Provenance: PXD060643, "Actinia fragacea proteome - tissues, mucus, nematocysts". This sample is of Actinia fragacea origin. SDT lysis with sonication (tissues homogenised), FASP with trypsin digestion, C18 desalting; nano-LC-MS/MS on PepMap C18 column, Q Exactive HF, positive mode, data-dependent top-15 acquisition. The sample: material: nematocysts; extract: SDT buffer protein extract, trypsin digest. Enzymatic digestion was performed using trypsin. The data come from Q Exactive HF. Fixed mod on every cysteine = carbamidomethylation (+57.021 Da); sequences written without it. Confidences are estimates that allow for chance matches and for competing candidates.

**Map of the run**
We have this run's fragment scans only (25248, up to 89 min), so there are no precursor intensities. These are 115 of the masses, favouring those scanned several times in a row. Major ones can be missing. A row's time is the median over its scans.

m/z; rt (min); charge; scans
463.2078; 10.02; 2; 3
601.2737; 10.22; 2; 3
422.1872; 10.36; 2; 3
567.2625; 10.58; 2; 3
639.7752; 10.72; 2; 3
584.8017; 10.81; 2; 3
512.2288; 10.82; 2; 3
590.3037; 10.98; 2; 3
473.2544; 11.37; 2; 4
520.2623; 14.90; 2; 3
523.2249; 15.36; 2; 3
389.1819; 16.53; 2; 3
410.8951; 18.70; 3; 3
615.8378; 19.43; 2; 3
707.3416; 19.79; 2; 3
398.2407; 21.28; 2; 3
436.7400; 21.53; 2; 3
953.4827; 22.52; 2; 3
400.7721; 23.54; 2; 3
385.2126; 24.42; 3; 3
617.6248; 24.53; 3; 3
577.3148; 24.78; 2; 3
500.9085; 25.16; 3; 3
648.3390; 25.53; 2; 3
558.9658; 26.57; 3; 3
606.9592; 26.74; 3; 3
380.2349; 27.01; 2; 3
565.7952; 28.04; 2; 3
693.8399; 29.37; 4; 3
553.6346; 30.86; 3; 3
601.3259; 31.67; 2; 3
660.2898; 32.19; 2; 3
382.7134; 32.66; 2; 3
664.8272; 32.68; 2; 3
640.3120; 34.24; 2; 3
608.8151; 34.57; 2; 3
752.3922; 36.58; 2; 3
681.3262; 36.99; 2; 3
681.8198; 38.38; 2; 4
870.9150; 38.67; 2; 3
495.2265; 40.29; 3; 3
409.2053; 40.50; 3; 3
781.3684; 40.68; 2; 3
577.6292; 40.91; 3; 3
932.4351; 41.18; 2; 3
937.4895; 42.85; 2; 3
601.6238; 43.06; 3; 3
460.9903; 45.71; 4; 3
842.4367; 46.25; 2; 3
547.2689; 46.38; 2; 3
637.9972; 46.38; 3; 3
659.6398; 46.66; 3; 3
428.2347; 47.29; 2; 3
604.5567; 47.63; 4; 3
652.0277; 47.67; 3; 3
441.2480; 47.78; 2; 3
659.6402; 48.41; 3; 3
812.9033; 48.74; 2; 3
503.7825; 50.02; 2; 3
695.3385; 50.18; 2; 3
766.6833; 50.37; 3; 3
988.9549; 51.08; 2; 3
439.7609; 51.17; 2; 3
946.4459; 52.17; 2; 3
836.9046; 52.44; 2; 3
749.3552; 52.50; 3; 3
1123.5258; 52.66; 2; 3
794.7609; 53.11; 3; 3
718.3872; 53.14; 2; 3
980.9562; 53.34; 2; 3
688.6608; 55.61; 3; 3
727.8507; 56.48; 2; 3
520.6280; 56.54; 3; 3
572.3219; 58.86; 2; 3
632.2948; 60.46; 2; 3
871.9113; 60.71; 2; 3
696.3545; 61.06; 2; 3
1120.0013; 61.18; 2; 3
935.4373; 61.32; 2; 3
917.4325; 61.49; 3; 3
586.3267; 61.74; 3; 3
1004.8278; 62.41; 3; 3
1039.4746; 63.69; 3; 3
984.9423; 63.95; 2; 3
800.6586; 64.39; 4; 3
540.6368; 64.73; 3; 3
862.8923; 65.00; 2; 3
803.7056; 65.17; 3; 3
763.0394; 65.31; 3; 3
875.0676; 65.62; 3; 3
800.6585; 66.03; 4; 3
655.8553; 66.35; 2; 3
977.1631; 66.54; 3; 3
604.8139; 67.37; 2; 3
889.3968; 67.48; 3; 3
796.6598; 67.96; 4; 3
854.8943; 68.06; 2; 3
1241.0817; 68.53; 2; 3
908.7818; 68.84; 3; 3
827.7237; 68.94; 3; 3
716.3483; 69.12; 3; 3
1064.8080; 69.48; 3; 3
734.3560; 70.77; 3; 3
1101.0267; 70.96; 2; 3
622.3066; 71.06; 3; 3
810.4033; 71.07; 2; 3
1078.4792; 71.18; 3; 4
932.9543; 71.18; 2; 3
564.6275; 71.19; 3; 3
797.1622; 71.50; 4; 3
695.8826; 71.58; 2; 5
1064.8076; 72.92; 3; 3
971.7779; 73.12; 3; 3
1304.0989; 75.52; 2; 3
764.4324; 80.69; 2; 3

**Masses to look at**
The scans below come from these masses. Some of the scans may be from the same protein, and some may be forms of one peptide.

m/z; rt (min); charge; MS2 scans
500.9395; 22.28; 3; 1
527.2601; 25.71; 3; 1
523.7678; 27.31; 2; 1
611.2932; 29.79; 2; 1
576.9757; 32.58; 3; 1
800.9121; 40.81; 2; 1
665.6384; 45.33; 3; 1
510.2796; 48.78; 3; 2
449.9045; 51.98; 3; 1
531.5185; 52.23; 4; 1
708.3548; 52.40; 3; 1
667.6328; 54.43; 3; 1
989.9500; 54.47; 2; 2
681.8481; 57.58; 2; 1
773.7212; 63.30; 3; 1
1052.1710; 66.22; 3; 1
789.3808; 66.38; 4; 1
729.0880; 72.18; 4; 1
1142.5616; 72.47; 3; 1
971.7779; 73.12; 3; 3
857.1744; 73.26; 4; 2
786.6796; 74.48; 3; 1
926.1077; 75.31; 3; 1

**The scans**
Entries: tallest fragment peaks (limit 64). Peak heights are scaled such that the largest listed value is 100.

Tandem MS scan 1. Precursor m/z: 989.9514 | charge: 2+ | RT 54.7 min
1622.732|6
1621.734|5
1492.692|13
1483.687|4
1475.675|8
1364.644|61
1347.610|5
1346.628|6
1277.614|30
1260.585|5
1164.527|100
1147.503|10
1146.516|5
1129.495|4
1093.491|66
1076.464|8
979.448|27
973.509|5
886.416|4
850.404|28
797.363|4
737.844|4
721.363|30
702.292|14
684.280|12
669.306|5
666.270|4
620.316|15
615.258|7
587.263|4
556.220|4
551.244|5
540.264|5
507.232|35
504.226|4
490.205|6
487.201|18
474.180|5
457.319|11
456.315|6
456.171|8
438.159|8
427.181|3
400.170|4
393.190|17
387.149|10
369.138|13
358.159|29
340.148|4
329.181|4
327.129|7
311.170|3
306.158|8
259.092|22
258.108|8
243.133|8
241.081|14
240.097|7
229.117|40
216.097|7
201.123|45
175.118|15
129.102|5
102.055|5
Interpreted peaks:
1164.527: y10+
1093.491: y9+
1364.644: y12+
201.123: a2+
229.117: b2+
507.232: y4+
1277.614: y11+
721.363: y6+
358.159: b3+
850.404: y7+
979.448: y8+
259.092: int EE
487.201: b4+
393.190: y3+
620.316: y5+
175.118: y1+
241.081: int EE-H2O
702.292: b6+
1492.692: y13+
369.138: int EEQ-H2O
684.280: b6-H2O+
1147.503: y10-NH3+
387.149: int EEQ
1076.464: y9-NH3+
243.133: int LE
306.158: y2+
1475.675: y13-NH3+
258.108: int EQ
240.097: int EQ-H2O
615.258: b5+
216.097: int QS
1622.732: y14+ iso1
490.205: y4-NH3+
1346.628: y12-H2O+
1621.734: y14+
1260.585: y11-NH3+
1146.516: y10-H2O+
1347.610: y12-NH3+
102.055: imm E
474.180: int EEQS
797.363: b7-H2O+
1129.495: b10+
886.416: b8+
737.844: y13-H2O++
329.181: int QSL
340.148: b3-H2O+
587.263: a5+
311.170: int QSL-H2O
Sequence: DLEEQSLANEETINSMR
How sure: firm
Alternative assignments: -
Source protein: Myosin heavy chain, striated muscle-like isoform X1 (LOC116299520, A0A6P8IE54, Actinia tenebrosa)

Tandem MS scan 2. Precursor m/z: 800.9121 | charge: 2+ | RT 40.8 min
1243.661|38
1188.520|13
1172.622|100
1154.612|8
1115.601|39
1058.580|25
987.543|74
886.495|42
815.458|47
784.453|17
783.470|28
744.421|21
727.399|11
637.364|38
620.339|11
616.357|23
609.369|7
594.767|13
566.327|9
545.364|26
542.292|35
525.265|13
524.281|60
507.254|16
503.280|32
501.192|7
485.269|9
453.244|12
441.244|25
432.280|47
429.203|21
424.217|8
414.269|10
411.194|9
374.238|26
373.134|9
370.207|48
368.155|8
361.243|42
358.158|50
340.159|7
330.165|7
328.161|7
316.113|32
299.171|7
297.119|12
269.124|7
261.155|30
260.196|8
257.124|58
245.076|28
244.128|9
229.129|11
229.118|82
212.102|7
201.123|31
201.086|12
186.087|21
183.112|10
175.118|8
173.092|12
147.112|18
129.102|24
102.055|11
Interpreted peaks:
1172.622: y12+
229.118: b2+
987.543: y9+
257.124: int AGGA
358.158: b3+
815.458: y7+
886.495: y8+
1115.601: y11+
1243.661: y13+
503.280: y4+
316.113: int DEA
201.123: a2+
261.155: y2+
245.076: int DE
374.238: y3+
1058.580: y10+
129.102: y1-H2O+
744.421: y6+
186.087: int AGG
147.112: y1+
201.086: int EA
173.092: int AT
102.055: imm E
727.399: y6-NH3+
244.128: y2-NH3+
485.269: y4-H2O+
373.134: int DEAG
1154.612: y12-H2O+
330.165: a3+
Sequence: LDEAGGATAAQLELNK
How sure: firm
Alternative assignments: -
Source protein: Myosin heavy chain, striated muscle-like isoform X1 (LOC116299520, A0A6P8IE54, Actinia tenebrosa)

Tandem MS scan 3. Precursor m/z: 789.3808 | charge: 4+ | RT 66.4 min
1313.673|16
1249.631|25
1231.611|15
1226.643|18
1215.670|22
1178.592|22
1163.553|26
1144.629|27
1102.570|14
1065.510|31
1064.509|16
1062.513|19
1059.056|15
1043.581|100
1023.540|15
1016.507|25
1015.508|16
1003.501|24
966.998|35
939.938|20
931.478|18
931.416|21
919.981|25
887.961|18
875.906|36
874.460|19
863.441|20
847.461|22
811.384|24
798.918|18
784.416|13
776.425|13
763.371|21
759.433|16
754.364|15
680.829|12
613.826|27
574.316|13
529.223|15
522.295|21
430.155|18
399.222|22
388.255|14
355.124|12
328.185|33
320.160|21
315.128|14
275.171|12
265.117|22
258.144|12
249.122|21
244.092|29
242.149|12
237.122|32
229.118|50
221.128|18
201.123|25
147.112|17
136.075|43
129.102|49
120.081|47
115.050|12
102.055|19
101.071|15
Interpreted peaks:
129.102: y1-H2O+
120.081: imm F
136.075: imm Y
875.906: y15++
1163.553: b10+
1003.501: y9+
811.384: y14++
931.416: y16-NH3++
939.938: y16++
874.460: y8+
1062.513: b9+
102.055: imm E
147.112: y1+
759.433: y7+
1231.611: y11+
101.071: imm Q
754.364: y13++
1102.570: y10+
388.255: y3+
574.316: y5+
784.416: b7+
258.144: y2-NH3+
275.171: y2+
680.829: y12++
Sequence: LKNLEADYDTLQENFEEVEDGKADIQK
How sure: firm
Alternative assignments: -
Source protein: Myosin heavy chain, striated muscle-like isoform X1 (LOC116299520, A0A6P8IE54, Actinia tenebrosa)

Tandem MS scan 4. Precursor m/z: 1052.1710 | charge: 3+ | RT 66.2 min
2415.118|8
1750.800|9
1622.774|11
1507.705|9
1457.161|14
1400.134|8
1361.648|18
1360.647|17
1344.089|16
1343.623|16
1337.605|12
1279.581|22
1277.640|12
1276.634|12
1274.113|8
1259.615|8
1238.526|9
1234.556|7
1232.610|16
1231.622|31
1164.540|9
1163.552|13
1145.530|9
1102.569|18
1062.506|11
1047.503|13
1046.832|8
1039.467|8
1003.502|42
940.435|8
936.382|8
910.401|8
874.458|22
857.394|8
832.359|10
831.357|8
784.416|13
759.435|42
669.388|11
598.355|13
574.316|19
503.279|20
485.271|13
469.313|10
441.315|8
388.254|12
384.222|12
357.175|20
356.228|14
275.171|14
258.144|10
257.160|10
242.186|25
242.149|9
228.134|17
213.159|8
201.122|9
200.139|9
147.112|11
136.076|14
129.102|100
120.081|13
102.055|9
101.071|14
The same neutral mass as scan 3, at another charge and at about the same time. Recurring here: scan 3's y2+, y3+, y5+, y7+, y8+, y9+, y10+ and y11+.
Interpreted peaks:
129.102: y1-H2O+
1003.502: y9+
759.435: y7+
1231.622: y11+
242.186: b2+
874.458: y8+
503.279: y4+
357.175: int NLE
574.316: y5+
1102.569: y10+
1361.648: y12+ iso1
228.134: int NL
1360.647: y12+
275.171: y2+
136.076: imm Y
101.071: imm Q
1457.161: y25++
356.228: b3+
784.416: b7+
120.081: imm F
598.355: b5+
1163.552: b10+
485.271: y4-H2O+
388.254: y3+
1277.640: b11+ iso1
1276.634: b11+
147.112: y1+
1062.506: b9+
669.388: b6+
258.144: y2-NH3+
469.313: b4+
257.160: y2-H2O+
1145.530: b10-H2O+
1507.705: y13+
1750.800: y15+
102.055: imm E
200.139: int KA
242.149: int LQ
1400.134: y24++
1259.615: b11-NH3+
441.315: a4+
1234.556: y21-H2O++
Sequence: LKNLEADYDTLQENFEEVEDGKADIQK
How sure: firm
Alternative assignments: -
Source protein: Myosin heavy chain, striated muscle-like isoform X1 (LOC116299520, A0A6P8IE54, Actinia tenebrosa)

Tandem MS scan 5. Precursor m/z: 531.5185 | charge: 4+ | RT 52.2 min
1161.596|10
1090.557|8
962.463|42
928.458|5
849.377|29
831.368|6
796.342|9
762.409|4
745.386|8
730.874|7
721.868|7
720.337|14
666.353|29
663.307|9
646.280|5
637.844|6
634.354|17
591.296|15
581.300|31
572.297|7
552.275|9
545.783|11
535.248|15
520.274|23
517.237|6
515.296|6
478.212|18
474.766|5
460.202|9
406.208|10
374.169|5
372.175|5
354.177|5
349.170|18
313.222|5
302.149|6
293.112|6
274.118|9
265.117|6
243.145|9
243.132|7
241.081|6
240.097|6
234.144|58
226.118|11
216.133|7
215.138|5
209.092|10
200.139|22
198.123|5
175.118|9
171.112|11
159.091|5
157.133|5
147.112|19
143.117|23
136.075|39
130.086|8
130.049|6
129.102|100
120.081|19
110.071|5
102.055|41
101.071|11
Interpreted peaks:
129.102: y1-H2O+
234.144: y2+
962.463: b8+
102.055: imm E
136.075: imm Y
581.300: b10++
849.377: b7+
666.353: y12++
143.117: int GI-CO
200.139: int AK
147.112: y1+
349.170: y3+
478.212: y4+
535.248: b4+
591.296: y5+
720.337: y6+
171.112: int GI
101.071: imm Q
545.783: y9++
226.118: b2-NH3+
1161.596: b10+
406.208: b3+
243.145: b2+
460.202: y4-H2O+
663.307: b5+
130.086: y1-NH3+
1090.557: y9+
730.874: y13++
243.132: int LE
216.133: y2-H2O+
572.297: b10-H2O++
721.868: y13-H2O++
293.112: int YE
517.237: b4-H2O+
637.844: b11++
831.368: b7-H2O+
265.117: int YE-CO
372.175: int LEE
646.280: b5-NH3+
215.138: int LE-CO
313.222: int IAK
Sequence: NKYEQEGIAKLEELEDSK
How sure: firm
Alternative assignments: -
Source protein: Myosin heavy chain, striated muscle-like isoform X1 (LOC116299520, A0A6P8IE54, Actinia tenebrosa)

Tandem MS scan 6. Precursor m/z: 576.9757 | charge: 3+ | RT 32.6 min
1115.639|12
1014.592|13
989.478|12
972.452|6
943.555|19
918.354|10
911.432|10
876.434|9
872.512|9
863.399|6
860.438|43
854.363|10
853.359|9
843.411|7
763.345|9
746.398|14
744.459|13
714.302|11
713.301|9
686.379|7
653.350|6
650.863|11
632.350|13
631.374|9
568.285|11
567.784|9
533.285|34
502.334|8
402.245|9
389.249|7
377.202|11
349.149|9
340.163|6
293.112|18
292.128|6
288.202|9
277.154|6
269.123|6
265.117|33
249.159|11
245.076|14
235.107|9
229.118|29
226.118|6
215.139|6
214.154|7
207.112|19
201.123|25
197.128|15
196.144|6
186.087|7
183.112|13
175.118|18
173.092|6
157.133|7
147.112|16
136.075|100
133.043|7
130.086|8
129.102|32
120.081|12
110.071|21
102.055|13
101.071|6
Against scan 2, this peptide measures about 128.10 Da heavier. Shared peaks include scan 2's b2+ and y1+. Shifted by that mass: that scan's y2+ to 389.249 (y3+ here), y3+ to 502.334 (y4+ here), y4+ to 631.374 (y5+ here), y6+ to 872.512 (y7+ here), y7+ to 943.555 (y8+ here).
Interpreted peaks:
129.102: y1-H2O+
229.118: b2+
201.123: a2+
943.555: y8+
147.112: y1+
1014.592: y9+
744.459: y6+
102.055: imm E
1115.639: y10+
650.863: y13++
631.374: y5+
872.512: y7+
130.086: y1-NH3+
502.334: y4+
686.379: y14++
186.087: int AGG
389.249: y3+
101.071: imm Q
Sequence: LDEAGGATAAQLELNKK
How sure: firm
Alternative assignments: -
Source protein: Myosin heavy chain, striated muscle-like isoform X1 (LOC116299520, A0A6P8IE54, Actinia tenebrosa)

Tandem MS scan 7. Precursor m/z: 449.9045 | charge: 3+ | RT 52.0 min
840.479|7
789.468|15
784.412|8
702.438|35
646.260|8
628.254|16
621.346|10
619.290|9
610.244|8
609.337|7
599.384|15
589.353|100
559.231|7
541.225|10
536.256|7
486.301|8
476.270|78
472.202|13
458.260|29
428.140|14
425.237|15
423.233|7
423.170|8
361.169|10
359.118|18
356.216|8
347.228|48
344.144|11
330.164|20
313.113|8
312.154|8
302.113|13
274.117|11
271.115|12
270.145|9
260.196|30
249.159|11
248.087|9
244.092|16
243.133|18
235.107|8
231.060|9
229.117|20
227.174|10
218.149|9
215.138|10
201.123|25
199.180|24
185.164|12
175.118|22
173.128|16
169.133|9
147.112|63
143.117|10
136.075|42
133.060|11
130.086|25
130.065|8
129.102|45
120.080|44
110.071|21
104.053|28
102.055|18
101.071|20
Interpreted peaks:
589.353: y5+
476.270: y4+
147.112: y1+
347.228: y3+
129.102: y1-H2O+
702.438: y6+
260.196: y2+
458.260: y4-H2O+
130.086: y1-NH3+
201.123: a2+
199.180: int LI-CO
229.117: b2+
330.164: int IES
101.071: imm Q
243.133: int IE
102.055: imm E
359.118: int DDQ
628.254: b6-H2O+
244.092: int DQ
789.468: y7+
472.202: b4+
344.144: b3+
227.174: int LI
541.225: b5-H2O+
215.138: int IE-CO
231.060: int DD
356.216: int LIE
646.260: b6+
312.154: int IES-H2O
559.231: b5+
Sequence: IDDQSSLIESLK
How sure: firm
Alternative assignments: -
Source protein: Myosin heavy chain, striated muscle-like isoform X1 (LOC116299520, A0A6P8IE54, Actinia tenebrosa)

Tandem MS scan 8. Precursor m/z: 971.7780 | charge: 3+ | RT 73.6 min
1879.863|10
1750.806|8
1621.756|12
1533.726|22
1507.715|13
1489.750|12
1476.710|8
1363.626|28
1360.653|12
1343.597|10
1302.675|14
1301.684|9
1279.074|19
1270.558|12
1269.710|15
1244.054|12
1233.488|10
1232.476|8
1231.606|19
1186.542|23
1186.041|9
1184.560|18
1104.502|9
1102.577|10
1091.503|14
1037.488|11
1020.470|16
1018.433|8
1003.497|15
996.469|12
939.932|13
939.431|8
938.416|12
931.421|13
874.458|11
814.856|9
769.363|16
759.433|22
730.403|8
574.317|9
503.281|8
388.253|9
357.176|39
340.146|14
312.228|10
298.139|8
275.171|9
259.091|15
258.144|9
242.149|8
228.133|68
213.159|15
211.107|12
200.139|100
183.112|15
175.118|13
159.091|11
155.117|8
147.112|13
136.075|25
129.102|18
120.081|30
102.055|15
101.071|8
Against scan 4, this peptide measures about 241.18 Da lighter. Shared peaks include that scan's y7+, y8+, y9+, y10+, y11+, y12+, y13+ and y15+. Moved by the same mass: that scan's b4+ to 228.133 (b2+ here), b5+ to 357.176 (b3+ here).
Interpreted peaks:
200.139: a2+
228.133: b2+
357.176: b3+
120.081: imm F
136.075: imm Y
1186.542: y20++ iso1
759.433: y7+
1279.074: y22++
1231.606: y11+
129.102: y1-H2O+
259.091: int EE
1003.497: y9+
102.055: imm E
340.146: b3-NH3+
939.932: y16++
1507.715: y13+
931.421: y16-NH3++
147.112: y1+
1360.653: y12+
996.469: y17++
1621.756: y14+
211.107: b2-NH3+
1270.558: y22-NH3++
874.458: y8+
1343.597: y23++
1102.577: y10+
388.253: y3+
574.317: y5+
1104.502: y19++
275.171: y2+
1186.041: y20++
258.144: y2-NH3+
503.281: y4+
1750.806: y15+
1018.433: b9-NH3+
101.071: imm Q
242.149: int LQ
Sequence: NLEADYDTLQENFEEVEDGKADIQK
How sure: firm
Alternative assignments: -
Source protein: Myosin heavy chain, striated muscle-like isoform X1 (LOC116299520, A0A6P8IE54, Actinia tenebrosa)

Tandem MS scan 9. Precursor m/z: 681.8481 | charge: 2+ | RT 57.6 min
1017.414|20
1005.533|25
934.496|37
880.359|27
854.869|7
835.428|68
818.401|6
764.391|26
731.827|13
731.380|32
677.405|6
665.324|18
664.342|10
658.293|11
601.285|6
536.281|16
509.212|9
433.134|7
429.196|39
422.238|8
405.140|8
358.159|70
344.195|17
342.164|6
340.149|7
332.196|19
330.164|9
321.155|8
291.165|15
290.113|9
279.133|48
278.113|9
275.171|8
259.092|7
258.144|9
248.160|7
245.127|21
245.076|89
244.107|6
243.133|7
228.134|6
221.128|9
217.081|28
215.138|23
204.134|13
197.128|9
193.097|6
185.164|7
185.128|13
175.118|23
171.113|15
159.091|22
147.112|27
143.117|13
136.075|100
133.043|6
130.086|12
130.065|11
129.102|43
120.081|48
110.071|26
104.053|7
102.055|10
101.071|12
Interpreted peaks:
245.076: b2+
358.159: b3+
835.428: y7+
120.081: imm F
129.102: y1-H2O+
429.196: b4+
934.496: y8+
217.081: a2+
147.112: y1+
764.391: y6+
1005.533: y9+
215.138: int EL-CO
665.324: y5+
536.281: y4+
171.113: int AV
185.128: int LA
143.117: int AV-CO
130.086: y1-NH3+
101.071: imm Q
102.055: imm E
330.164: a3+
258.144: y2-NH3+
422.238: y3+
275.171: y2+
243.133: int EL
340.149: b3-H2O+
818.401: y7-NH3+
Sequence: DELAVAVENFQK
How sure: firm
Alternative assignments: -
Source protein: Myosin heavy chain, striated muscle-like isoform X1 (LOC116299520, A0A6P8IE54, Actinia tenebrosa)

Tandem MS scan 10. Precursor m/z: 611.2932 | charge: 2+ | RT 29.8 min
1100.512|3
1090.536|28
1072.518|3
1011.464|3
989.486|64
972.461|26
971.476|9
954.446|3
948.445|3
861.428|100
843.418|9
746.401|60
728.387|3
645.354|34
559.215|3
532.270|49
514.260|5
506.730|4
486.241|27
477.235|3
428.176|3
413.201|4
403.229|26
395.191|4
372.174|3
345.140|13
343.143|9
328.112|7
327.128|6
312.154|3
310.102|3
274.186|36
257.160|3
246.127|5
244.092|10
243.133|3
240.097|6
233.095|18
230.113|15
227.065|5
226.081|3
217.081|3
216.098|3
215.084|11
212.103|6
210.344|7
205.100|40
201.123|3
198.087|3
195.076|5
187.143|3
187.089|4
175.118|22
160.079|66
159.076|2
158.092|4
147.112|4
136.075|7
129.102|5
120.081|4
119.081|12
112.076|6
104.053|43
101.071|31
Interpreted peaks:
861.428: y7+
989.486: y8+
746.401: y6+
532.270: y4+
104.053: imm M
205.100: a2+
274.186: y2+
645.354: y5+
101.071: imm Q
1090.536: y9+
486.241: y8-H2O++
403.229: y3+
972.461: y8-NH3+
175.118: y1+
233.095: b2+
230.113: int TQ
345.140: int TQD
215.084: b2-H2O+
244.092: int QD
843.418: y7-H2O+
971.476: y8-H2O+
343.143: b3-H2O+
212.103: int TQ-H2O
327.128: int TQD-H2O
514.260: y4-H2O+
158.092: y1-NH3+
1072.518: y9-H2O+
217.081: int DT
257.160: y2-NH3+
728.387: y6-H2O+
243.133: int LE
559.215: b5-H2O+
216.098: int QD-CO
372.174: int LEE
Sequence: MTQDTLEEVR
How sure: firm
Alternative assignments: -
Source protein: Myosin heavy chain, striated muscle-like isoform X1 (LOC116299520, A0A6P8IE54, Actinia tenebrosa)

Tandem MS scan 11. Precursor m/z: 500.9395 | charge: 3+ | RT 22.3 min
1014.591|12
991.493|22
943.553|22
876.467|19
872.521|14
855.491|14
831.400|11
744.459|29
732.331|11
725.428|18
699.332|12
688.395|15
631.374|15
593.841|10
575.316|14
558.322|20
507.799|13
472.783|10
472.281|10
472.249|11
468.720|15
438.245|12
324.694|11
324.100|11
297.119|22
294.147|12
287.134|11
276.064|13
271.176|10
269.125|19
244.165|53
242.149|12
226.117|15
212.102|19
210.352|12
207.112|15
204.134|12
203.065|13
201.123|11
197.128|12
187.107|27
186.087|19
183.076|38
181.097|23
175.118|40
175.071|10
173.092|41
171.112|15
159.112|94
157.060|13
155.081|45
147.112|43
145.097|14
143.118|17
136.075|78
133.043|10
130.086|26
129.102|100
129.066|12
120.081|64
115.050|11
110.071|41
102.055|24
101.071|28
Against scan 6, this peptide measures about 228.11 Da lighter. The peaks in common include that scan's y1+, y5+, y6+, y7+, y8+ and y9+.
Interpreted peaks:
129.102: y1-H2O+
147.112: y1+
173.092: a2+
183.076: b2-H2O+
744.459: y6+
101.071: imm Q
130.086: y1-NH3+
102.055: a1+
943.553: y8+
297.119: b4-H2O+
558.322: y10++
186.087: int AGG
631.374: y5+
872.521: y7+
855.491: y7-NH3+
507.799: y9++
1014.591: y9+
287.134: int GGAT
593.841: y11++
472.783: y8++ iso1
472.281: y8++
Sequence: EAGGATAAQLELNKK
How sure: firm
Alternative assignments: -
Source protein: Myosin heavy chain, striated muscle-like isoform X1 (LOC116299520, A0A6P8IE54, Actinia tenebrosa)

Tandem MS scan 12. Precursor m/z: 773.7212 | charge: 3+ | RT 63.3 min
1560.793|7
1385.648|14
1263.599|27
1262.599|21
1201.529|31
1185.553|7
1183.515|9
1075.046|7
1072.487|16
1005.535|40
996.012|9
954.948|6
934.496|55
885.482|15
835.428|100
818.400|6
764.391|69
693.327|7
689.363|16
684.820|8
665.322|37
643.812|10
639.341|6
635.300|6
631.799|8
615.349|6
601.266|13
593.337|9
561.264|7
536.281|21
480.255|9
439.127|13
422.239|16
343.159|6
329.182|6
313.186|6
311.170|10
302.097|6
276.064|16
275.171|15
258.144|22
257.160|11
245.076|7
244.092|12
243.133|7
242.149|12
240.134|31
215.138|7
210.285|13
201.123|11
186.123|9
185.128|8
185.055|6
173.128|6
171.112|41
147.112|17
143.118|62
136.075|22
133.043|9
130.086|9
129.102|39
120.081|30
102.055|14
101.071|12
Relative to scan 9, the neutral mass is about 956.46 Da heavier. Shared peaks include scan 9's y2+, y3+, y4+, y5+, y6+, y7+, y8+ and y9+. Shifted by that mass: scan 9's b2+ to 1201.529 (b11+ here), b4+ to 1385.648 (b13+ here).
Interpreted peaks:
835.428: y7+
764.391: y6+
143.118: int AV-CO
934.496: y8+
171.112: int AV
1005.535: y9+
129.102: y1-H2O+
665.322: y5+
1201.529: b11+
240.134: b2-H2O+
120.081: imm F
258.144: b2+
536.281: y4+
147.112: y1+
422.239: y3+
1072.487: b10+
275.171: y2+
102.055: a1+
1385.648: b13+
601.266: b11++
101.071: imm Q
244.092: int NE
242.149: int LQ
257.160: y2-H2O+
201.123: int SL
311.170: b3-H2O+
1183.515: b11-H2O+
130.086: y1-NH3+
185.128: int LA
684.820: b13-NH3++
693.327: b13++
243.133: int EL
215.138: int EL-CO
245.076: int DE
639.341: b6-H2O+
343.159: int VEN
329.182: b3+
818.400: y7-NH3+
173.128: int SL-CO
302.097: int EGD
Sequence: EKASLQNEGDELAVAVENFQK
How sure: firm
Alternative assignments: -
Source protein: Myosin heavy chain, striated muscle-like isoform X1 (LOC116299520, A0A6P8IE54, Actinia tenebrosa)

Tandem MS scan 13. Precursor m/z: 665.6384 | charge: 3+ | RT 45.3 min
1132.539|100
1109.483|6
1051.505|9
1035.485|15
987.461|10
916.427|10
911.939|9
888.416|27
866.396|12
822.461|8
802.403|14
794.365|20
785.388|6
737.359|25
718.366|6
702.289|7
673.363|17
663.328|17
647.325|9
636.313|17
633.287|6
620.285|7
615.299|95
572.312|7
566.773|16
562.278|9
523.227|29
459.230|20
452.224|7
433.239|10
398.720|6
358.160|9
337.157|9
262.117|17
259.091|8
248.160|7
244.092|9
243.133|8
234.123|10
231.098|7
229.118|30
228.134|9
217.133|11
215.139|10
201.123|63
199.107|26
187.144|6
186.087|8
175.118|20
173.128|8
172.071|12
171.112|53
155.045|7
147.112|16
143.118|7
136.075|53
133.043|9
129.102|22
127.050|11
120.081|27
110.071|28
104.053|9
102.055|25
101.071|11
Relative to scan 1, this peptide measures about 16.01 Da heavier. Shared peaks include that scan's b2+, b3+, b6+ and y1+. Moved by the same mass: that scan's y4+ to 523.227, y5+ to 636.313, y6+ to 737.359, y7+ to 866.396, y9+ to 1109.483.
Interpreted peaks:
201.123: a2+
229.118: b2+
523.227: y4+
102.055: imm E
737.359: y6+
175.118: y1+
459.230: y4-CH4SO+
262.117: y4++
673.363: y6-CH4SO+
636.313: y5+
802.403: y7-CH4SO+
866.396: y7+
101.071: imm Q
358.160: b3+
104.053: imm M
572.312: y5-CH4SO+
702.289: b6+
1109.483: y9+
Sequence: DLEEQSLANEETINSM[Oxidation]R
How sure: firm
Alternative assignments: -
Source protein: Myosin heavy chain, striated muscle-like isoform X1 (LOC116299520, A0A6P8IE54, Actinia tenebrosa)
Likely co-fragmented peptide: TPPFSSYVYNR (2+), giving b2+ 199.107, y3+ 452.224, y7+ 888.416, y8+ 1035.485, y9+ 1132.539

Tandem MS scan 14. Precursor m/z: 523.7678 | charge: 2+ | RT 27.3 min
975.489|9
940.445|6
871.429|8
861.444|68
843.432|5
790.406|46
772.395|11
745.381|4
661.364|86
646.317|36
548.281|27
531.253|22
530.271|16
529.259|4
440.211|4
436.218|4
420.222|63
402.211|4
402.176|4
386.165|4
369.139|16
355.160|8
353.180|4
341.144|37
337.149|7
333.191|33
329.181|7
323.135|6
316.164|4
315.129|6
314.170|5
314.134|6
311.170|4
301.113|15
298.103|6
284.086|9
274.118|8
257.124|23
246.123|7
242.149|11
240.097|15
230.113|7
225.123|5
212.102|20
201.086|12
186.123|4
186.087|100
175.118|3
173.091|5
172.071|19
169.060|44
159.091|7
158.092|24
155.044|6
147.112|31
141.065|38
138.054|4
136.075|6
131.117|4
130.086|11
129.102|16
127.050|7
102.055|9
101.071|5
Interpreted peaks:
186.087: b2+
661.364: y5+
861.444: y7+
420.222: y3+
790.406: y6+
169.060: b2-NH3+
333.191: y2+
147.112: y1+
548.281: y4+
158.092: a2+
257.124: b3+
531.253: y4-NH3+
129.102: y1-H2O+
369.139: b4-NH3+
530.271: y4-H2O+
240.097: b3-NH3+
201.086: int AE
130.086: y1-NH3+
772.395: y6-H2O+
242.149: int LQ
102.055: imm E
975.489: y8+
274.118: int SW
159.091: imm W
329.181: int LQS
246.123: int SW-CO
315.129: int NAE
101.071: imm Q
314.170: int AEL
843.432: y7-H2O+
173.091: int AE-CO
311.170: int LQS-H2O
386.165: b4+
316.164: y2-NH3+
402.211: y3-H2O+
402.176: int QSW
Sequence: ANAELQSWK
How sure: firm
Alternative assignments: -
Source protein: Myosin heavy chain, striated muscle-like isoform X1 (LOC116299520, A0A6P8IE54, Actinia tenebrosa)

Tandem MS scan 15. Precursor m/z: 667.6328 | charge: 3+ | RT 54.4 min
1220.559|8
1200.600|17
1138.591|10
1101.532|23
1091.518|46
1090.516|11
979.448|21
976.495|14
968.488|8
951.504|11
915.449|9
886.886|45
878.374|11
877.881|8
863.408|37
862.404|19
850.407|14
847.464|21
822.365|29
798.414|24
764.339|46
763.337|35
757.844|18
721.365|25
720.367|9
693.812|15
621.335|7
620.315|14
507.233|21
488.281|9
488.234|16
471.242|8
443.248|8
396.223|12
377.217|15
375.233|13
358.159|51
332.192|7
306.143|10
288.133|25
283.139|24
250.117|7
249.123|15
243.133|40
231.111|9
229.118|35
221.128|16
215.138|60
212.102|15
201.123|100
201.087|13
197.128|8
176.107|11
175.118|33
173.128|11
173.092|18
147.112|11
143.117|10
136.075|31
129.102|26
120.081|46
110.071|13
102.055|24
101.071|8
Relative to scan 1, the neutral mass is about 21.99 Da heavier. The peaks in common include scan 1's b2+, b3+, y1+, y4+, y5+, y6+ and y7+.
Interpreted peaks:
201.123: a2+
358.159: b3+
886.886: y15++
229.118: b2+
175.118: y1+
822.365: y14++
721.365: y6+
102.055: imm E
507.233: y4+
757.844: y13++
693.812: y12++
620.315: y5+
850.407: y7+
878.374: y15-NH3++
101.071: imm Q
877.881: y15-H2O++
Sequence: DLEEQSLANEETINSMR, carrying a sodium ion in place of a proton (+21.982 Da) at an undetermined site
How sure: good
Alternative assignments: -
Source protein: Myosin heavy chain, striated muscle-like isoform X1 (LOC116299520, A0A6P8IE54, Actinia tenebrosa)

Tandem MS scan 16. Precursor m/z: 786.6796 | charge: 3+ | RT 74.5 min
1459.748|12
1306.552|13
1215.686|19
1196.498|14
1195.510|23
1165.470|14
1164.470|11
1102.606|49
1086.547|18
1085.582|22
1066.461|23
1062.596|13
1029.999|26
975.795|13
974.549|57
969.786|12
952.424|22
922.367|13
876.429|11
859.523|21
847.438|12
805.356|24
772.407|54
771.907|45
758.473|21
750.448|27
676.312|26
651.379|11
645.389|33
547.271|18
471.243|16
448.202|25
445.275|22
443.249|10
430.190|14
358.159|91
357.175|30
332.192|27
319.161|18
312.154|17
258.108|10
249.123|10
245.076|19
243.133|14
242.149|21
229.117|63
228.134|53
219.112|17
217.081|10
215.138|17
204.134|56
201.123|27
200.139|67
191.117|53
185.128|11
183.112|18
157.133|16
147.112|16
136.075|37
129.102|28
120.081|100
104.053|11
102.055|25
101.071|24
Compared with scan 8, this peptide measures about 555.30 Da lighter. The peaks in common include that scan's b2+, b3+ and y1+. Shifted by that mass: scan 8's y7+ to 204.134 (y2+ here), y8+ to 319.161 (y3+ here), y9+ to 448.202 (y4+ here), y10+ to 547.271 (y5+ here), y11+ to 676.312 (y6+ here).
Interpreted peaks:
120.081: imm F
358.159: int EEV
200.139: a2+
204.134: y2+
228.134: b2+
136.075: imm Y
357.175: b3+
129.102: y1-H2O+
676.312: y6+
102.055: imm E
448.202: y4+
805.356: y7+
101.071: imm Q
1066.461: y9+
1195.510: y10+
952.424: y8+
319.161: y3+
547.271: y5+
147.112: y1+
430.190: y4-H2O+
Sequence: NLEADYDTLQENFEEVEDGK
How sure: firm
Alternative assignments: -
Source protein: Myosin heavy chain, striated muscle-like isoform X1 (LOC116299520, A0A6P8IE54, Actinia tenebrosa)

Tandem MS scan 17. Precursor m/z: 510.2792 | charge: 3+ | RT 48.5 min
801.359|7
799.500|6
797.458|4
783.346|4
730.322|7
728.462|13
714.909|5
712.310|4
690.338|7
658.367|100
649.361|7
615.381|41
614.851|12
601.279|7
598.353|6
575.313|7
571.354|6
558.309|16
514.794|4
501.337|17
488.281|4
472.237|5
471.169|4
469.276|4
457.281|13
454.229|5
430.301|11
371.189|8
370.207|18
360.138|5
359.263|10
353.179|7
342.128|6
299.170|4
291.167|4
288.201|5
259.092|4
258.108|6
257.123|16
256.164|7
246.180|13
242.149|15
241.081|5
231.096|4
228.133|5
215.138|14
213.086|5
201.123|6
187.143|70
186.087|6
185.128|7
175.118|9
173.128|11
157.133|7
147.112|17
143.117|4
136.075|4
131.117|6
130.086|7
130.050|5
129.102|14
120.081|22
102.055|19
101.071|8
Interpreted peaks:
615.381: y6+
102.055: imm E
370.207: int ALNA
147.112: y1+
501.337: y5+
257.123: int NAA
242.149: b2+
129.102: y1-H2O+
246.180: y2+
728.462: y7+
430.301: y4+
359.263: y3+
371.189: b3+
101.071: imm Q
130.086: y1-NH3+
601.279: b5+
730.322: b6+
801.359: b7+
256.164: int AAL
353.179: b3-H2O+
342.128: int ETE-H2O
598.353: y6-NH3+
799.500: y8+
454.229: b4-H2O+
360.138: int ETE
472.237: b4+
783.346: b7-H2O+
299.170: int ALN
712.310: b6-H2O+
Sequence: LQETEEALNAALVK
How sure: firm
Alternative assignments: -
Source protein: Myosin heavy chain, striated muscle-like isoform X1 (LOC116299520, A0A6P8IE54, Actinia tenebrosa)

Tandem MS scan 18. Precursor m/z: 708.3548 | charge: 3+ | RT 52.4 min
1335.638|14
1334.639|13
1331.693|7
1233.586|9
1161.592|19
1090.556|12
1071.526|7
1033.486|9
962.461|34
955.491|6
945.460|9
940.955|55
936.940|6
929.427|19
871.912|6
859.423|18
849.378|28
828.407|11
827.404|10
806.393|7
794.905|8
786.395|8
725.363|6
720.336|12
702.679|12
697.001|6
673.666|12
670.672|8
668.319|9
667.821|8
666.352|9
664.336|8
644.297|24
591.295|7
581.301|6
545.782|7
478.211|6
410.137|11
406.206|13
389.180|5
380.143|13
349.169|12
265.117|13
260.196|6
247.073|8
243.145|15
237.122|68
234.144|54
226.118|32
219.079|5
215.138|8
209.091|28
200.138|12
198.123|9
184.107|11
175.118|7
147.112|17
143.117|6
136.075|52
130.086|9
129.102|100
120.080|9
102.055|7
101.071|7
Same neutral mass as scan 5, at another charge and at about the same time. Recurring here: that scan's y2+, y3+, y4+, y5+, y6+, y9+, y9++ and y12++.
Interpreted peaks:
129.102: y1-H2O+
940.955: y16++
234.144: y2+
136.075: imm Y
962.461: b8+
226.118: b2-NH3+
849.378: b7+
1161.592: b10+
859.423: y15++
147.112: y1+
243.145: b2+
406.206: b3+
200.138: int AK
1090.556: y9+
720.336: y6+
349.169: y3+
702.679: parent-NH3+++
130.086: y1-NH3+
666.352: y12++
1033.486: b9+
945.460: b16++
794.905: y14++
786.395: y14-NH3++
1331.693: y12+
101.071: imm Q
591.295: y5+
545.782: y9++
102.055: imm E
581.301: b10++
936.940: b16-NH3++
478.211: y4+
389.180: b3-NH3+
Sequence: NKYEQEGIAKLEELEDSK
How sure: firm
Alternative assignments: -
Source protein: Myosin heavy chain, striated muscle-like isoform X1 (LOC116299520, A0A6P8IE54, Actinia tenebrosa)

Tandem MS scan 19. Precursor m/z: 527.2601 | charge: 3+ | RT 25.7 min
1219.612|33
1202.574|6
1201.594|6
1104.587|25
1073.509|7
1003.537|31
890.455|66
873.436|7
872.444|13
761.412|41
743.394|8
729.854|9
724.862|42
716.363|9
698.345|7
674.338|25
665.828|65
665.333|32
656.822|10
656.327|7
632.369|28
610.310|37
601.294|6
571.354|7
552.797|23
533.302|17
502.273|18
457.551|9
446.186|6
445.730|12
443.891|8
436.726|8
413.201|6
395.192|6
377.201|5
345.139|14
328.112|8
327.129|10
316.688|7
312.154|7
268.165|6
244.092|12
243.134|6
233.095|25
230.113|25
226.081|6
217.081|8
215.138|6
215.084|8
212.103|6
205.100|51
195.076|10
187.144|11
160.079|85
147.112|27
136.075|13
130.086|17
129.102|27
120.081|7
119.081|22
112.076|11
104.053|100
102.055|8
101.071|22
Compared with scan 10, the neutral mass is about 358.19 Da heavier. The peaks in common include scan 10's b2+. Shifted by that mass: that scan's y1+ to 533.302 (y4+ here), y2+ to 632.369 (y5+ here), y3+ to 761.412 (y6+ here), y4+ to 890.455 (y7+ here), y5+ to 1003.537 (y8+ here).
Interpreted peaks:
104.053: imm M
890.455: y7+
665.828: y11-NH3++
205.100: a2+
724.862: y12++
761.412: y6+
610.310: y10++
1219.612: y10+
665.333: y11-H2O++
1003.537: y8+
632.369: y5+
129.102: y1-H2O+
147.112: y1+
1104.587: y9+
233.095: b2+
230.113: int TQ
674.338: y11++
552.797: y9++
101.071: imm Q
502.273: y8++
533.302: y4+
130.086: y1-NH3+
345.139: int TQD
872.444: y7-H2O+
244.092: int QD
445.730: y7++
187.144: int TL-CO
327.129: int TQD-H2O
217.081: int DT
743.394: y6-H2O+
215.084: b2-H2O+
102.055: imm E
436.726: y7-H2O++
873.436: y7-NH3+
316.688: y5++
212.103: int TQ-H2O
446.186: int TQDT
243.134: int LE
215.138: int TL
1201.594: y10-H2O+
377.201: y3+
Sequence: MTQDTLEEVRTEK
How sure: firm
Alternative assignments: -
Source protein: Myosin heavy chain, striated muscle-like isoform X1 (LOC116299520, A0A6P8IE54, Actinia tenebrosa)

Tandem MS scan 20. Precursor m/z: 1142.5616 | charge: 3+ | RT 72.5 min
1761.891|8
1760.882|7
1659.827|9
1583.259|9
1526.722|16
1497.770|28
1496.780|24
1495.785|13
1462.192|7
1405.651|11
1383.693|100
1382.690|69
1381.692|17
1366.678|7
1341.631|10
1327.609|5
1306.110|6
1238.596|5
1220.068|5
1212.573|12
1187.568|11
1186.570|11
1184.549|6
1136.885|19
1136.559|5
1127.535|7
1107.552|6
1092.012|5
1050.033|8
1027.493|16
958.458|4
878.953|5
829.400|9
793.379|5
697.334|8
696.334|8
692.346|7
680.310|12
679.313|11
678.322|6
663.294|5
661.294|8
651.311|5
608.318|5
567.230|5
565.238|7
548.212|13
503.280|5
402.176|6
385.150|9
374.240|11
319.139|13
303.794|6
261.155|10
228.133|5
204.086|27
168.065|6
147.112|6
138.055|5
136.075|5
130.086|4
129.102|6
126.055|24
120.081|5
Relative to scan 2, the neutral mass is about 1824.85 Da heavier. Shared peaks include that scan's y1+, y2+, y3+ and y4+.
Interpreted peaks:
1136.885: parent-NH3+++
1526.722: b28++
1027.493: b17++
1212.573: b10+
1405.651: b26++
374.240: y3+
1341.631: b25++
261.155: y2+
1583.259: b29++
1050.033: y20++
1127.535: b19++
1462.192: b27++
1306.110: b24++
1107.552: y21++
1184.549: b21++
147.112: y1+
129.102: y1-H2O+
1220.068: b22++
878.953: y17++
1136.559: parent-H2O+++
503.280: y4+
1092.012: b18++
1327.609: b11+
130.086: y1-NH3+
Sequence: ARQELEQELDDLNDRLDEAGGATAAQLELNK
How sure: firm
Alternative assignments: -
Source protein: Myosin heavy chain, striated muscle-like isoform X1 (LOC116299520, A0A6P8IE54, Actinia tenebrosa)

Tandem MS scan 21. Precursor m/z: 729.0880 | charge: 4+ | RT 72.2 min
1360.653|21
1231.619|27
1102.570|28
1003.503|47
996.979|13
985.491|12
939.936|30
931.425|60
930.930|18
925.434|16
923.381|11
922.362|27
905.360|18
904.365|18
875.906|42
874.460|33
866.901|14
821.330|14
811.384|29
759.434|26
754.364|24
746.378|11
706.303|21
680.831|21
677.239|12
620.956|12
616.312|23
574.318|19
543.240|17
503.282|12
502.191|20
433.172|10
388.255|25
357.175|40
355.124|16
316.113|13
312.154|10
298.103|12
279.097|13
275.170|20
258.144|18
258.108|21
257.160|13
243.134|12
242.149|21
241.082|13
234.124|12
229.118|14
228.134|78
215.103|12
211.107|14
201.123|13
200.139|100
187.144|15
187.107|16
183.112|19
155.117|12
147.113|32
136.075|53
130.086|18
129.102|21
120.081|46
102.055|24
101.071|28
Same neutral mass as scan 8, in a different charge state. The peaks in common include that scan's y5+, y7+, y8+, y9+, y10+, y11+, y12+ and y16++.
Interpreted peaks:
200.139: a2+
228.134: b2+
931.425: y16-NH3++
136.075: imm Y
1003.503: y9+
120.081: imm F
875.906: y15++
357.175: b3+
874.460: y8+
147.113: y1+
939.936: y16++
811.384: y14++
101.071: imm Q
1102.570: y10+
1231.619: y11+
759.434: y7+
388.255: y3+
754.364: y13++
102.055: imm E
616.312: y11++
242.149: int LQ
129.102: y1-H2O+
1360.653: y12+
680.831: y12++
706.303: b6+
258.108: int QE
275.170: y2+
574.318: y5+
258.144: y2-NH3+
930.930: y16-H2O++
904.365: b8-H2O+
130.086: y1-NH3+
543.240: b5+
866.901: y15-H2O++
229.118: int EV
821.330: b7+
211.107: b2-NH3+
201.123: int EV-CO
279.097: int DY
316.113: int EAD
257.160: y2-H2O+
243.134: int LE
985.491: y9-H2O+
298.103: int EAD-H2O
503.282: y4+
Sequence: NLEADYDTLQENFEEVEDGKADIQK
How sure: firm
Alternative assignments: -
Source protein: Myosin heavy chain, striated muscle-like isoform X1 (LOC116299520, A0A6P8IE54, Actinia tenebrosa)

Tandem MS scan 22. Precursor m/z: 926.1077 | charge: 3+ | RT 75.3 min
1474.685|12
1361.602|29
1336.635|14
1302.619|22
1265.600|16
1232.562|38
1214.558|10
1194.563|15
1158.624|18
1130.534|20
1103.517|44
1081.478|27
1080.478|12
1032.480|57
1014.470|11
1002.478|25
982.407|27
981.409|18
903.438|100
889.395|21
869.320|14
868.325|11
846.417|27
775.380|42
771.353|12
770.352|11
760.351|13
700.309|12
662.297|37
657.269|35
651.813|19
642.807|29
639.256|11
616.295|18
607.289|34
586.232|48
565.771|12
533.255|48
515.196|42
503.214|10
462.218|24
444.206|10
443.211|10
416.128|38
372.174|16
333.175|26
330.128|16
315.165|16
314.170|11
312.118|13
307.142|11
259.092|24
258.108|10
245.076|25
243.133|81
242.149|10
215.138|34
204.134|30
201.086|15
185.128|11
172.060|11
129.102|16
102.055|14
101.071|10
Interpreted peaks:
903.438: y9+
243.133: b2+
1032.480: y10+
533.255: y5+
1103.517: y11+
775.380: y7+
1232.562: y12+
662.297: y6+
607.289: b10-H2O++
215.138: a2+
204.134: y2+
1361.602: y13+
642.807: b11-H2O++
846.417: y8+
333.175: y3+
1002.478: b8+
462.218: y4+
259.092: int EE
1302.619: b11+
889.395: b7+
1130.534: b9+
651.813: b11++
616.295: b10++
315.165: y3-H2O+
129.102: y1-H2O+
330.128: int EEA
372.174: int EEL
201.086: int EA
102.055: imm E
312.118: int EEA-H2O
760.351: b6+
565.771: b9++
1474.685: y14+
185.128: int AL
314.170: int ALE
1014.470: y10-H2O+
101.071: imm Q
258.108: int AEG
503.214: b4+
443.211: int ALEE
1214.558: b10-NH3+
242.149: int LQ
444.206: y4-H2O+
Sequence: LEMEKEELQTALEEAEGALEAEEGK
How sure: firm
Alternative assignments: -
Source protein: Myosin heavy chain, striated muscle-like isoform X1 (LOC116299520, A0A6P8IE54, Actinia tenebrosa)

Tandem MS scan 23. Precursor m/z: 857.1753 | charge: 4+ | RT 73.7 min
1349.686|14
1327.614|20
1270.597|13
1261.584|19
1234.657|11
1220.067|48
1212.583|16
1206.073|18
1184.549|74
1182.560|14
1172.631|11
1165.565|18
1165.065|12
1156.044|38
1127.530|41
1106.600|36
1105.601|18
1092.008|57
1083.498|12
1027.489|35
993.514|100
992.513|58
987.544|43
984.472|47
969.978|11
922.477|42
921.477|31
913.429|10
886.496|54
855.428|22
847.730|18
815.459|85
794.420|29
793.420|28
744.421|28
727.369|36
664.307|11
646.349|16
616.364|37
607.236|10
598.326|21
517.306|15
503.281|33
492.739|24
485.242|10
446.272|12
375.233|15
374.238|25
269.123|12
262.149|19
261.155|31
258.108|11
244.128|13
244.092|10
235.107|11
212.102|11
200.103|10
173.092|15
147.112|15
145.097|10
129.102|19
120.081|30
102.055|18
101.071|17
The same neutral mass as scan 20, at another charge. The peaks in common include scan 20's b18++, b19++, b21++, b22++, y1+, y2+, y3+ and y4+.
Interpreted peaks:
815.459: y7+
1184.549: b21++
1092.008: b18++
886.496: y8+
1220.067: b22++
984.472: b8+
987.544: y9+
1127.530: b19++
1156.044: b20++
616.364: y5+
727.369: b6+
1027.489: b17++
503.281: y4+
261.155: y2+
744.421: y6+
374.238: y3+
492.739: b8++
855.428: b7+
598.326: b5+
1327.614: b11+
1261.584: b23-H2O++
129.102: y1-H2O+
1165.565: y22++ iso1
102.055: imm E
101.071: imm Q
1212.583: b10+
173.092: int AT
147.112: y1+
1270.597: b23++
244.128: y2-NH3+
1165.065: y22++
1083.498: b18-NH3++
969.978: b16++
664.307: b11++
258.108: int QE
1172.631: y12+
913.429: b15++
485.242: b4+
145.097: int AT-CO
200.103: int AQ
Sequence: ARQELEQELDDLNDRLDEAGGATAAQLELNK
How sure: firm
Alternative assignments: -
Source protein: Myosin heavy chain, striated muscle-like isoform X1 (LOC116299520, A0A6P8IE54, Actinia tenebrosa)
Likely co-fragmented peptide: FSEDQLAQFEAAISR (2+), giving b2+ 235.107, y2+ 262.149, y3+ 375.233, y4+ 446.272, y5+ 517.306, b5+ 607.236, y6+ 646.349, y7+ 793.420, y8+ 921.477, y9+ 992.513, y10+ 1105.601

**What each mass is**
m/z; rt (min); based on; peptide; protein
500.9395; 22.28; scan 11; EAGGATAAQLELNKK; Myosin heavy chain, striated muscle-like isoform X1 (A0A6P8IE54)
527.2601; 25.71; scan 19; MTQDTLEEVRTEK; Myosin heavy chain, striated muscle-like isoform X1 (A0A6P8IE54)
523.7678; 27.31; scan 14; ANAELQSWK; Myosin heavy chain, striated muscle-like isoform X1 (A0A6P8IE54)
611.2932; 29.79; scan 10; MTQDTLEEVR; Myosin heavy chain, striated muscle-like isoform X1 (A0A6P8IE54)
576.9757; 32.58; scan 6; LDEAGGATAAQLELNKK; Myosin heavy chain, striated muscle-like isoform X1 (A0A6P8IE54)
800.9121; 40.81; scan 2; LDEAGGATAAQLELNK; Myosin heavy chain, striated muscle-like isoform X1 (A0A6P8IE54)
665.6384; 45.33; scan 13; DLEEQSLANEETINSM[Oxidation]R; Myosin heavy chain, striated muscle-like isoform X1 (A0A6P8IE54)
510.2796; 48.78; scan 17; LQETEEALNAALVK; Myosin heavy chain, striated muscle-like isoform X1 (A0A6P8IE54)
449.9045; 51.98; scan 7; IDDQSSLIESLK; Myosin heavy chain, striated muscle-like isoform X1 (A0A6P8IE54)
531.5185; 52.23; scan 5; NKYEQEGIAKLEELEDSK; Myosin heavy chain, striated muscle-like isoform X1 (A0A6P8IE54)
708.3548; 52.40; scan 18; NKYEQEGIAKLEELEDSK; Myosin heavy chain, striated muscle-like isoform X1 (A0A6P8IE54)
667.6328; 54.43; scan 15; DLEEQSLANEETINSMR + a sodium ion in place of a proton (+21.982 Da) (site open); Myosin heavy chain, striated muscle-like isoform X1 (A0A6P8IE54)
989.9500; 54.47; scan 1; DLEEQSLANEETINSMR; Myosin heavy chain, striated muscle-like isoform X1 (A0A6P8IE54)
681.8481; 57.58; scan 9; DELAVAVENFQK; Myosin heavy chain, striated muscle-like isoform X1 (A0A6P8IE54)
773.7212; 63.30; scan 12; EKASLQNEGDELAVAVENFQK; Myosin heavy chain, striated muscle-like isoform X1 (A0A6P8IE54)
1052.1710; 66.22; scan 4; LKNLEADYDTLQENFEEVEDGKADIQK; Myosin heavy chain, striated muscle-like isoform X1 (A0A6P8IE54)
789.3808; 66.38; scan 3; LKNLEADYDTLQENFEEVEDGKADIQK; Myosin heavy chain, striated muscle-like isoform X1 (A0A6P8IE54)
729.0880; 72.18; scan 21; NLEADYDTLQENFEEVEDGKADIQK; Myosin heavy chain, striated muscle-like isoform X1 (A0A6P8IE54)
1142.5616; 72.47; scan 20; ARQELEQELDDLNDRLDEAGGATAAQLELNK; Myosin heavy chain, striated muscle-like isoform X1 (A0A6P8IE54)
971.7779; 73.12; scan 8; NLEADYDTLQENFEEVEDGKADIQK; Myosin heavy chain, striated muscle-like isoform X1 (A0A6P8IE54)
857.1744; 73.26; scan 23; ARQELEQELDDLNDRLDEAGGATAAQLELNK; Myosin heavy chain, striated muscle-like isoform X1 (A0A6P8IE54)
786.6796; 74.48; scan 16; NLEADYDTLQENFEEVEDGK; Myosin heavy chain, striated muscle-like isoform X1 (A0A6P8IE54)
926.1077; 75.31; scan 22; LEMEKEELQTALEEAEGALEAEEGK; Myosin heavy chain, striated muscle-like isoform X1 (A0A6P8IE54)

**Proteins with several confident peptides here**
- Scans 1, 2, 3, 4, 5, 6, 7, 8, 9, 10, 11, 12, 13, 14, 15, 16, 17, 18, 19, 20, 21, 22 and 23: 17 peptides of Myosin heavy chain, striated muscle-like isoform X1 (LOC116299520, A0A6P8IE54, Actinia tenebrosa). These scans cover residues 1051-1063, 1084-1095, 1125-1156, 1167-1183, 1210-1230, 1323-1349, 1354-1380, 1387-1400 and 1523-1547 of its 1948 residues.